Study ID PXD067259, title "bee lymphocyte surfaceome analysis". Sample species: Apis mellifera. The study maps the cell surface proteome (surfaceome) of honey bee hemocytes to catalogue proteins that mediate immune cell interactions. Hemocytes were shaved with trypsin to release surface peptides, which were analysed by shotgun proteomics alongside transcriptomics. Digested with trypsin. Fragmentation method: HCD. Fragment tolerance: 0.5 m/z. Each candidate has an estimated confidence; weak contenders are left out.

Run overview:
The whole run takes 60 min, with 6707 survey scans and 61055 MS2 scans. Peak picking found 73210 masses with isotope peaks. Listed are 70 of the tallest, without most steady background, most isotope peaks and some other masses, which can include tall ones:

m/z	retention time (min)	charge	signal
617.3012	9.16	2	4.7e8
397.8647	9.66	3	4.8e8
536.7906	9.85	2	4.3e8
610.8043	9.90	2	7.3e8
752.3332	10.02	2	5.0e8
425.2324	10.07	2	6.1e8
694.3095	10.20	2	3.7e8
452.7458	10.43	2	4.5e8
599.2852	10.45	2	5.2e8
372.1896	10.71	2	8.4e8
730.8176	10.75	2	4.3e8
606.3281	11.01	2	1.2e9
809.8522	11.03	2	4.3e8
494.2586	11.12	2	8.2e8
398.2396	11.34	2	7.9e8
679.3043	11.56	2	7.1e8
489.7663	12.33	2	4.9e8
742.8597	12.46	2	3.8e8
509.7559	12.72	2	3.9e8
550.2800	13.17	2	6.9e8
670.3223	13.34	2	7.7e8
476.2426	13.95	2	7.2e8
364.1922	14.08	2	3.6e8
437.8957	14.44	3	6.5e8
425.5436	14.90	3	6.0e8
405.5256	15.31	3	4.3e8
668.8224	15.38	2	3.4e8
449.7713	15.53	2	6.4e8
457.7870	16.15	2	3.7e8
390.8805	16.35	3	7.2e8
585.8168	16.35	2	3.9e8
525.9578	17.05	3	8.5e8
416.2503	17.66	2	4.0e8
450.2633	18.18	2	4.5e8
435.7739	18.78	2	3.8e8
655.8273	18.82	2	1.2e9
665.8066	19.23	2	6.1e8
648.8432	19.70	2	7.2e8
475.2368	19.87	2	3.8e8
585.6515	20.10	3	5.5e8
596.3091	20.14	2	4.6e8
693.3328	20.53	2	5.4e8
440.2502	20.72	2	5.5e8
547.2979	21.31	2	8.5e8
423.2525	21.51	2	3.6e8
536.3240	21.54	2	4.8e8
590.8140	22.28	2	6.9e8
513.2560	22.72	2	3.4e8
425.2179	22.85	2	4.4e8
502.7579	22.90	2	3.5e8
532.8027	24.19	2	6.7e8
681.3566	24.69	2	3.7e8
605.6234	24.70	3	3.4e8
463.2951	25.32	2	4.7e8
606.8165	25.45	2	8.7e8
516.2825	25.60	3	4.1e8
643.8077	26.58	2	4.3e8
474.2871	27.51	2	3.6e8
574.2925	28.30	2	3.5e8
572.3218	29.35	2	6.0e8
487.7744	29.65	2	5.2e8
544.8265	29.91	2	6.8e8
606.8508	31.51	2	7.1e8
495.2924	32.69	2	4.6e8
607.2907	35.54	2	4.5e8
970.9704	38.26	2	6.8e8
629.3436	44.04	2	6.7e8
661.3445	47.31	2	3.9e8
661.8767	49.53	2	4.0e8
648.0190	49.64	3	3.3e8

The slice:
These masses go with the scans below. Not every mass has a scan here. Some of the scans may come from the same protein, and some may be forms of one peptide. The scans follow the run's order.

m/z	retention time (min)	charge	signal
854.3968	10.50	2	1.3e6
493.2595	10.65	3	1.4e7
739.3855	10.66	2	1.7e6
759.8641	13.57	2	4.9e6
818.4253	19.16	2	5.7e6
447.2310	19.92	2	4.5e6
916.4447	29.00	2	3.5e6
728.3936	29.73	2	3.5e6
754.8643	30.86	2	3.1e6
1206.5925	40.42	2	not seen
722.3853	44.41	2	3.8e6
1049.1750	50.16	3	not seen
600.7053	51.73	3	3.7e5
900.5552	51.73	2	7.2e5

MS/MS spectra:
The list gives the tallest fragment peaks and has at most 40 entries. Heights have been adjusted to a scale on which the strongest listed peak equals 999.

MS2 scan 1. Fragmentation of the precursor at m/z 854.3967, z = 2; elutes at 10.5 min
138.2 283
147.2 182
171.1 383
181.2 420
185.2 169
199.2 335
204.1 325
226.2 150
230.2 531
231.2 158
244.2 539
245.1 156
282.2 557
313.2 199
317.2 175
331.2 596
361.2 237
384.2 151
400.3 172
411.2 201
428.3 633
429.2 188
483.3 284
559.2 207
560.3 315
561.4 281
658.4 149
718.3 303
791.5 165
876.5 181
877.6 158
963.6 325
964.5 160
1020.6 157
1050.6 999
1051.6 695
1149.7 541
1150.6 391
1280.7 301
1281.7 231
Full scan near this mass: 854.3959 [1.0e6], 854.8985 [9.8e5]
Best match: PTTQMVSSSASANDSPK
ID confidence: confident, 99%
Source protein: Proteasomal ubiquitin receptor ADRM1 homolog (413299, A0A7M7TFG4)
Fragment matches: 147.2 -> y1 +K; 244.2 -> y2 +P; 331.2 -> y3 +S; 560.3 -> y5 +ND; 718.3 -> y7 +SA; 876.5 -> y9 +SA; 963.6 -> y10 +S; 1050.6 -> y11 +S; 1149.7 -> y12 +V; 1280.7 -> y13 +M; 199.2 -> b2 +PT; 428.3 -> b4 +TQ; 559.2 -> b5 +M; 658.4 -> b6 +V; 226.2 -> y2-H2O; 313.2 -> y3-H2O; 181.2 -> b2-H2O; 282.2 -> b3-H2O; 411.2 -> b4-NH3; 171.1 -> a2; 400.3 -> a4; 429.2 -> b4 M+1; 964.5 -> y10 M+1; 1051.6 -> y11 M+1; 1150.6 -> y12 M+1; 1281.7 -> y13 M+1

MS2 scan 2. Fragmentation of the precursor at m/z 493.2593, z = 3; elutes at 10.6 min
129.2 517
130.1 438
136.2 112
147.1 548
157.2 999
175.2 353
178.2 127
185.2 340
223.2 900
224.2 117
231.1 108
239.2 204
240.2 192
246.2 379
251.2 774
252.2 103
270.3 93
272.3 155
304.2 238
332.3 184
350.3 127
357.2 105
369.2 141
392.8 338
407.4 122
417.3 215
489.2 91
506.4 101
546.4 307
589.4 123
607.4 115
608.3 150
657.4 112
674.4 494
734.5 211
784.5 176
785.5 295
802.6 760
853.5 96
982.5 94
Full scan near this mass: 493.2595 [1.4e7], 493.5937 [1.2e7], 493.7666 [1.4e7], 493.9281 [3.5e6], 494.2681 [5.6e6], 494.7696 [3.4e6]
Best match: HLVGVTHTEEEVK
ID confidence: confident, 99%
Source protein: Cytochrome c1, heme protein, mitochondrial (413605, A0A7M7R6S0)
Fragment matches: 147.1 -> y1 +K; 246.2 -> y2 +V; 734.5 -> y6; 251.2 -> b2 +HL; 350.3 -> b3 +V; 407.4 -> b4 +G; 506.4 -> b5 +V; 607.4 -> b6 +T; 304.2 -> b6 2+; 129.2 -> y1-H2O; 357.2 -> y3-H2O; 853.5 -> y7-H2O; 332.3 -> b3-H2O; 589.4 -> b6-H2O; 657.4 -> b12-H2O 2+; 223.2 -> a2

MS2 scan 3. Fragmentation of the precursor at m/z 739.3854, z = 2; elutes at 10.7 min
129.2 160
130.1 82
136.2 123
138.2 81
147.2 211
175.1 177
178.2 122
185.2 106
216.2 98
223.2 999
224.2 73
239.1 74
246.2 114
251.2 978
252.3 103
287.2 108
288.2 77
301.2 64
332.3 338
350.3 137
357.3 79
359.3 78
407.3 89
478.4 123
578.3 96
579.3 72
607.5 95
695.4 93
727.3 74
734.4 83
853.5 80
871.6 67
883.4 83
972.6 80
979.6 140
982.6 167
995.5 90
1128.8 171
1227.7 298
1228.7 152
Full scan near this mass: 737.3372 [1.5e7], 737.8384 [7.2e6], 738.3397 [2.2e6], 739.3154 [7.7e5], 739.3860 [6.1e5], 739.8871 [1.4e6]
Same neutral mass as scan 2, at another charge and at about the same time. The peaks in common include scan 2's b2, b3, b4, b6, y1, y2 and y6.
Best match: HLVGVTHTEEEVK
ID confidence: confident, 99%
Source protein: Cytochrome c1, heme protein, mitochondrial (413605, A0A7M7R6S0)
Fragment matches: 147.2 -> y1 +K; 246.2 -> y2 +V; 734.4 -> y6; 871.6 -> y7 +H; 972.6 -> y8 +T; 1128.8 -> y10 +GV; 1227.7 -> y11 +V; 251.2 -> b2 +HL; 350.3 -> b3 +V; 407.3 -> b4 +G; 607.5 -> b6 +VT; 129.2 -> y1-H2O; 357.3 -> y3-H2O; 853.5 -> y7-H2O; 332.3 -> b3-H2O; 223.2 -> a2; 478.4 -> a5; 1228.7 -> y11 M+1

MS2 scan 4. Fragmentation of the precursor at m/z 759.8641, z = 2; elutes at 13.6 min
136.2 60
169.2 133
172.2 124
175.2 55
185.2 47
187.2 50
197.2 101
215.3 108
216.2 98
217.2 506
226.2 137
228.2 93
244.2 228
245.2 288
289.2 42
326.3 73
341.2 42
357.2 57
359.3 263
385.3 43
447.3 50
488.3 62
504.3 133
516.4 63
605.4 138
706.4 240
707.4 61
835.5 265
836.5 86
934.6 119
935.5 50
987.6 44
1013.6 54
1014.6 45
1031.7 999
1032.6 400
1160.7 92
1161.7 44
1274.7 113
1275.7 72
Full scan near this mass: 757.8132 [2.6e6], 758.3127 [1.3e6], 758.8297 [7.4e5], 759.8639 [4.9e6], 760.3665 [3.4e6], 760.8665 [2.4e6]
Best match: MLNEPVETTGGTGGR
ID confidence: confident, 99%
Source protein: UV excision repair protein RAD23 (409340, A0A7M7R754)
Fragment matches: 175.2 -> y1 +R; 289.2 -> y3 +GG; 447.3 -> y5 +GT; 504.3 -> y6 +G; 605.4 -> y7 +T; 706.4 -> y8 +T; 835.5 -> y9 +E; 934.6 -> y10 +V; 1031.7 -> y11 +P; 516.4 -> y11 2+; 1160.7 -> y12 +E; 1274.7 -> y13 +N; 245.2 -> b2 +ML; 359.3 -> b3 +N; 488.3 -> b4 +E; 215.3 -> y2-NH3; 1013.6 -> y11-H2O; 228.2 -> b2-NH3; 341.2 -> b3-H2O; 217.2 -> a2; 987.6 -> a9; 707.4 -> y8 M+1; 836.5 -> y9 M+1; 935.5 -> y10 M+1; 1032.6 -> y11 M+1; 1161.7 -> y12 M+1; 1275.7 -> y13 M+1

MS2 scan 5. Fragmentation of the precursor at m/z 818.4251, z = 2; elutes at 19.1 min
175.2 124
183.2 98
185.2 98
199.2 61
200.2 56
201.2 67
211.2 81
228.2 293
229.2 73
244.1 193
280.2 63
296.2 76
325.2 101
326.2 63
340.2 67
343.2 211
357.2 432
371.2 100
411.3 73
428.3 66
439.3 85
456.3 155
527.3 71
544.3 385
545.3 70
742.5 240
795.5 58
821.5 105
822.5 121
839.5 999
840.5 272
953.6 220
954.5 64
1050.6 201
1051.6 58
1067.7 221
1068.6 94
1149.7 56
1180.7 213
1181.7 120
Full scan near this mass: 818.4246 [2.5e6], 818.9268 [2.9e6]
Best match: INEVLNNPPTPGSQR
ID confidence: confident, 99%
Source protein: Proteasomal ubiquitin receptor ADRM1 homolog (413299, A0A7M7TFG4)
Fragment matches: 175.2 -> y1 +R; 544.3 -> y5; 742.5 -> y7 +PT; 839.5 -> y8 +P; 953.6 -> y9 +N; 1067.7 -> y10 +N; 1180.7 -> y11 +L; 228.2 -> b2 +IN; 357.2 -> b3 +E; 456.3 -> b4 +V; 527.3 -> y5-NH3; 821.5 -> y8-H2O; 822.5 -> y8-NH3; 411.3 -> y8-H2O 2+; 1050.6 -> y10-NH3; 211.2 -> b2-NH3; 340.2 -> b3-NH3; 439.3 -> b4-NH3; 428.3 -> a4; 545.3 -> y5 M+1; 840.5 -> y8 M+1; 954.5 -> y9 M+1; 1051.6 -> y10-NH3 M+1; 1068.6 -> y10 M+1; 1181.7 -> y11 M+1

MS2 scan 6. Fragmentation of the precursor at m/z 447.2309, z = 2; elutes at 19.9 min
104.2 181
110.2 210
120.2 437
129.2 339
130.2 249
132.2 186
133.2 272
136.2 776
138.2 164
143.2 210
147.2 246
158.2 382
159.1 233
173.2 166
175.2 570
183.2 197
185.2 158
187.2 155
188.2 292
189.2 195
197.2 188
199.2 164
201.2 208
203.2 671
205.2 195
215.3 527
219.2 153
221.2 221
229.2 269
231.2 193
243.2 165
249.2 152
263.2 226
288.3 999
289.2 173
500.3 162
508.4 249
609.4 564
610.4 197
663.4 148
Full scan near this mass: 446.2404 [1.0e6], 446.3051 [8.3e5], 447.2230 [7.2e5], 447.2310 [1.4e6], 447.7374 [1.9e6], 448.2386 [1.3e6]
Best match: MVYPDIR
ID confidence: fairly confident, 95%
Source protein: Proteasomal ubiquitin receptor ADRM1 homolog (413299, A0A7M7TFG4)
Fragment matches: 175.2 -> y1 +R; 288.3 -> y2 +I; 500.3 -> y4 +PD; 663.4 -> y5 +Y; 231.2 -> b2 +MV; 203.2 -> a2; 136.2 -> immonium Y

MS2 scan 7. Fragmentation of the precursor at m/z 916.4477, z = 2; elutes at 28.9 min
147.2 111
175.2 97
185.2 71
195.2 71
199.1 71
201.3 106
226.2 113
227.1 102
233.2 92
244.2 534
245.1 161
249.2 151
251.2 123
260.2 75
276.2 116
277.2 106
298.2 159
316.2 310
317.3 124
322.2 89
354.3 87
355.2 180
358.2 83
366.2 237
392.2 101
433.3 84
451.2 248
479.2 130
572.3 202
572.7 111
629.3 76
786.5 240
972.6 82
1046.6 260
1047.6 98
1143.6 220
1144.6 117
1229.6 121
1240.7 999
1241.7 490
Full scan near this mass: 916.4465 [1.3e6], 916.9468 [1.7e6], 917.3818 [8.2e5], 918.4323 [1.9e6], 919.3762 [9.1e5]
Best match: LSDYIPPPYPNEEAAR
ID confidence: confident, 99%
Source protein: Cytochrome c1, heme protein, mitochondrial (413605, A0A7M7R6S0)
Fragment matches: 175.2 -> y1 +R; 317.3 -> y3 +AA; 572.3 -> y10 2+; 1240.7 -> y11 +P; 201.3 -> b2 +LS; 316.2 -> b3 +D; 479.2 -> b4 +Y; 298.2 -> b3-H2O; 451.2 -> a4; 786.5 -> y7 or b7; 1046.6 -> y9 or b9; 1143.6 -> y10 or b10; 1241.7 -> y11 M+1

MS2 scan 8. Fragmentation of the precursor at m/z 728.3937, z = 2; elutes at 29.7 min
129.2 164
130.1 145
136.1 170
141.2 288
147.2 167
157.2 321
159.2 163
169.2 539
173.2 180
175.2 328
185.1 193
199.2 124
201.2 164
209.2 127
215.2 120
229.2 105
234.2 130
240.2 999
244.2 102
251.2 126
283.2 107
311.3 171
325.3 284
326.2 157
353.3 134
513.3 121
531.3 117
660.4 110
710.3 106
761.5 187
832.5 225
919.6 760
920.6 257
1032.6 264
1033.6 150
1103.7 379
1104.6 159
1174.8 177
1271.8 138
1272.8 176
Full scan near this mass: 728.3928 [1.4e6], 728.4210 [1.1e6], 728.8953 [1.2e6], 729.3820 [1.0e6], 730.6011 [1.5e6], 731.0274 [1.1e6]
Best match: AIPAAISATENLER
ID confidence: confident, 99%
Source protein: Proteasomal ubiquitin receptor ADRM1 homolog (413299, A0A7M7TFG4)
Fragment matches: 175.2 -> y1 +R; 531.3 -> y4 +NLE; 660.4 -> y5 +E; 761.5 -> y6 +T; 832.5 -> y7 +A; 919.6 -> y8 +S; 1032.6 -> y9 +I; 1103.7 -> y10 +A; 1174.8 -> y11 +A; 1271.8 -> y12 +P; 185.1 -> b2 +AI; 353.3 -> b4 +PA; 513.3 -> y4-H2O; 157.2 -> a2; 325.3 -> a4; 920.6 -> y8 M+1; 1033.6 -> y9 M+1; 1104.6 -> y10 M+1

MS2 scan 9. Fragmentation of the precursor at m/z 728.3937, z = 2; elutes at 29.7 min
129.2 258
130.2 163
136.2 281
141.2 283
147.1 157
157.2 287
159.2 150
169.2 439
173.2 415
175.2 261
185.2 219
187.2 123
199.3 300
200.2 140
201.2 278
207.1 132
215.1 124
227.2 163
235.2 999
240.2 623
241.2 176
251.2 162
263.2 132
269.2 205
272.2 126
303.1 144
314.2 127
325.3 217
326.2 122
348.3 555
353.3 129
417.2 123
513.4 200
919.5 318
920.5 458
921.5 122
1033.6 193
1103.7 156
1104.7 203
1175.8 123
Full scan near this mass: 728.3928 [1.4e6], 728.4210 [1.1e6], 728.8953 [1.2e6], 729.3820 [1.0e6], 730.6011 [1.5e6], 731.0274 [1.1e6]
The same precursor as scan 8 and at about the same time. Recurring here: that scan's b2, b4, y1, y8 and y10.
Best match: AIPAAISATENLER
ID confidence: tentative, 60%
Source protein: Proteasomal ubiquitin receptor ADRM1 homolog (413299, A0A7M7TFG4), if the peptide is right
Fragment matches: 175.2 -> y1 +R; 417.2 -> y3 +LE; 919.5 -> y8; 1103.7 -> y10 +AI; 185.2 -> b2 +AI; 353.3 -> b4 +PA; 513.4 -> y4-H2O; 325.3 -> a4; 157.2 -> a2 or y1-H2O

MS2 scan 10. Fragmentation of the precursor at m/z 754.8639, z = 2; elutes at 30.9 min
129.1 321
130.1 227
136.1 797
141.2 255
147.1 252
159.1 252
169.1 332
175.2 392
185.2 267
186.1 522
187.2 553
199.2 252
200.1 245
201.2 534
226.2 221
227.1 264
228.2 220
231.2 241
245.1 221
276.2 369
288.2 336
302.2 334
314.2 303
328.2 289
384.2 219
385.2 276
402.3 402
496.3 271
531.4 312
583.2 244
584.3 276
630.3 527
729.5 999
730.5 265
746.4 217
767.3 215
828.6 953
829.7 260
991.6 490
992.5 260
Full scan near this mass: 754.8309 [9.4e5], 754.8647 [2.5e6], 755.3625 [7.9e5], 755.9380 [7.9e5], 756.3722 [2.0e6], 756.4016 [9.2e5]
Best match: ADDDTYVVVENLR
ID confidence: confident, 99%
Source protein: Glycoprotein-N-acetylgalactosamine 3-beta-galactosyltransferase 1 (409263, A0A7M7R9Q3)
Fragment matches: 175.2 -> y1 +R; 288.2 -> y2 +L; 402.3 -> y3 +N; 531.4 -> y4 +E; 630.3 -> y5 +V; 729.5 -> y6 +V; 828.6 -> y7 +V; 991.6 -> y8 +Y; 496.3 -> y8 2+; 187.2 -> b2 +AD; 302.2 -> b3 +D; 384.2 -> y3-H2O; 385.2 -> y3-NH3; 169.1 -> b2-H2O; 159.1 -> a2; 136.1 -> immonium Y; 730.5 -> y6 M+1; 829.7 -> y7 M+1; 992.5 -> y8 M+1

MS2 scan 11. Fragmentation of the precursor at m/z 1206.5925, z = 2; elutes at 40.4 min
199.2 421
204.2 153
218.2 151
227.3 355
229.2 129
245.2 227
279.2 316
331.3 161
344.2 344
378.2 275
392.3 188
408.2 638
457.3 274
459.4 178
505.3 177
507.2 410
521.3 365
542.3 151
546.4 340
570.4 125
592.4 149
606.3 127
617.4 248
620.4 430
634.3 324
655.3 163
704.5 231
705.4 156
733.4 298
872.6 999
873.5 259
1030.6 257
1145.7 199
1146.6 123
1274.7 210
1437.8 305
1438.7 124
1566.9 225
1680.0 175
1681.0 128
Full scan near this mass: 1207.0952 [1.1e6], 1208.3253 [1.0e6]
Best match: IIYDEVIEYEDGTPASASQLAK
ID confidence: confident, 99%
Source protein: Cytochrome c1, heme protein, mitochondrial (413605, A0A7M7R6S0)
Fragment matches: 218.2 -> y2 +AK; 331.3 -> y3 +L; 459.4 -> y4 +Q; 546.4 -> y5 +S; 617.4 -> y6 +A; 704.5 -> y7 +S; 872.6 -> y9 +PA; 1030.6 -> y11 +GT; 1145.7 -> y12 +D; 1274.7 -> y13 +E; 1437.8 -> y14 +Y; 1566.9 -> y15 +E; 1680.0 -> y16 +I; 227.3 -> b2 +II; 505.3 -> b4 +YD; 634.3 -> b5 +E; 733.4 -> b6 +V; 199.2 -> a2; 606.3 -> a5; 873.5 -> y9 M+1; 1146.6 -> y12 M+1; 1438.7 -> y14 M+1; 1681.0 -> y16 M+1

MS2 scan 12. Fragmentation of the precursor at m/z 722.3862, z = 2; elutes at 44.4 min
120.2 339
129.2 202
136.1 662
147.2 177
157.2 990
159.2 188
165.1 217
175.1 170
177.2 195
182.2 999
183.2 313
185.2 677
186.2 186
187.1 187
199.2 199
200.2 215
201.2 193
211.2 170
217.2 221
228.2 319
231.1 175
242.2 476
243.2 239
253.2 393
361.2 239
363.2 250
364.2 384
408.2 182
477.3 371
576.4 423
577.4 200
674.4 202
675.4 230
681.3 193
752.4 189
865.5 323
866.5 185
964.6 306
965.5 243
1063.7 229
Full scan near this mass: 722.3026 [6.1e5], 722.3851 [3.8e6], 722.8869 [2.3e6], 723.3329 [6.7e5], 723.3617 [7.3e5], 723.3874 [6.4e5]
Best match: ALGFPEHLVVQAY
ID confidence: confident, 99%
Source protein: UV excision repair protein RAD23 (409340, A0A7M7R754)
Fragment matches: 182.2 -> y1 +Y; 253.2 -> y2 +A; 185.2 -> b2 +AL; 242.2 -> b3 +G; 752.4 -> b7; 865.5 -> b8 +L; 964.6 -> b9 +V; 1063.7 -> b10 +V; 165.1 -> y1-NH3; 363.2 -> y3-H2O; 364.2 -> y3-NH3; 674.4 -> y6-H2O; 675.4 -> y6-NH3; 157.2 -> a2; 361.2 -> a4; 120.2 -> immonium F; 136.1 -> immonium Y; 866.5 -> b8 M+1

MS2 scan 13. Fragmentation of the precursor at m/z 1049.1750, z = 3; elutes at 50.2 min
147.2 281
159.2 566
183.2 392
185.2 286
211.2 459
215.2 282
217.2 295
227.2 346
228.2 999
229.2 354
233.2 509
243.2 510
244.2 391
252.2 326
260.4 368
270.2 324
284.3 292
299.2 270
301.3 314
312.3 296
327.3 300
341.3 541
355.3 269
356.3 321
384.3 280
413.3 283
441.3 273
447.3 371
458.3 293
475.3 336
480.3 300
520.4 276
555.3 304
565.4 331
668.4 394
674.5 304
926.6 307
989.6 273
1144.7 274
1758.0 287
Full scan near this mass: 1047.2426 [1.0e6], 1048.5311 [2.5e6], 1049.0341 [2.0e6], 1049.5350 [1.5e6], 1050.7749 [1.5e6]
Best match: none found

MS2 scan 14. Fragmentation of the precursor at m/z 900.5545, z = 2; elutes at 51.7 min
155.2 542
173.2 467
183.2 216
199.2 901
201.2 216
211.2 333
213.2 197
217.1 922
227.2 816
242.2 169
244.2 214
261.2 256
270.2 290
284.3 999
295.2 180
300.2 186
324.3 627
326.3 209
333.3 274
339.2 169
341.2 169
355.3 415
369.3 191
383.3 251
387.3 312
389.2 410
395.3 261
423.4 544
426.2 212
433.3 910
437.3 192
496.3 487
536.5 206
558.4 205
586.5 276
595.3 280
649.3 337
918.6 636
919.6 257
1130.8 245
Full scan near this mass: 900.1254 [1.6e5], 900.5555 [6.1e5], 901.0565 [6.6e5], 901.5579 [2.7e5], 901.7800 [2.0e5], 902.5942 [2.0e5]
Best match: LLGVSSIVIPLLVYWK
ID confidence: confident, 99%
Source protein: Cytochrome c1, heme protein, mitochondrial (413605, A0A7M7R6S0)
Fragment matches: 333.3 -> y2 +WK; 496.3 -> y3 +Y; 595.3 -> y4 +V; 918.6 -> y7 +PLL; 1130.8 -> y9 +VI; 227.2 -> b2 +LL; 284.3 -> b3 +G; 383.3 -> b4 +V; 199.2 -> a2; 355.3 -> a4; 919.6 -> y7 M+1

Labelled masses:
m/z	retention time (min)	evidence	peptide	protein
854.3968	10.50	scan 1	PTTQMVSSSASANDSPK	Proteasomal ubiquitin receptor ADRM1 homolog (A0A7M7TFG4)
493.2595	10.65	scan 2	HLVGVTHTEEEVK	Cytochrome c1, heme protein, mitochondrial (A0A7M7R6S0)
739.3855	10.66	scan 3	HLVGVTHTEEEVK	Cytochrome c1, heme protein, mitochondrial (A0A7M7R6S0)
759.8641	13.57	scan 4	MLNEPVETTGGTGGR	UV excision repair protein RAD23 (A0A7M7R754)
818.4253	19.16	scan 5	INEVLNNPPTPGSQR	Proteasomal ubiquitin receptor ADRM1 homolog (A0A7M7TFG4)
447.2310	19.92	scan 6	MVYPDIR	Proteasomal ubiquitin receptor ADRM1 homolog (A0A7M7TFG4)
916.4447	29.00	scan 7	LSDYIPPPYPNEEAAR	Cytochrome c1, heme protein, mitochondrial (A0A7M7R6S0)
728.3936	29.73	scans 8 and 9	AIPAAISATENLER	Proteasomal ubiquitin receptor ADRM1 homolog (A0A7M7TFG4)
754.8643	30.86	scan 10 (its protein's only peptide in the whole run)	ADDDTYVVVENLR	Glycoprotein-N-acetylgalactosamine 3-beta-galactosyltransferase 1 (A0A7M7R9Q3) (rests on one peptide)
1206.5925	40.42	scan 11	IIYDEVIEYEDGTPASASQLAK	Cytochrome c1, heme protein, mitochondrial (A0A7M7R6S0)
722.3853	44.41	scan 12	ALGFPEHLVVQAY	UV excision repair protein RAD23 (A0A7M7R754)
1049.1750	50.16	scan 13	not assigned	-
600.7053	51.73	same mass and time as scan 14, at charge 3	LLGVSSIVIPLLVYWK	Cytochrome c1, heme protein, mitochondrial (A0A7M7R6S0)
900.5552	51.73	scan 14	LLGVSSIVIPLLVYWK	Cytochrome c1, heme protein, mitochondrial (A0A7M7R6S0)

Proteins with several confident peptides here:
- Scans 1, 5, 6 and 8: 4 peptides of Proteasomal ubiquitin receptor ADRM1 homolog (413299, A0A7M7TFG4). These scans cover residues 33-39, 120-134, 202-218 and 278-291 of its 399 residues. Scan 9 may belong here too.
- Scans 2, 3, 7, 11 and 14: 4 peptides of Cytochrome c1, heme protein, mitochondrial (413605, A0A7M7R6S0). These scans cover residues 116-128, 153-168, 229-250 and 274-289 of its 311 residues.
- Scans 4 and 12: 2 peptides of UV excision repair protein RAD23 (409340, A0A7M7R754). These scans cover residues 265-279 and 331-343 of its 364 residues.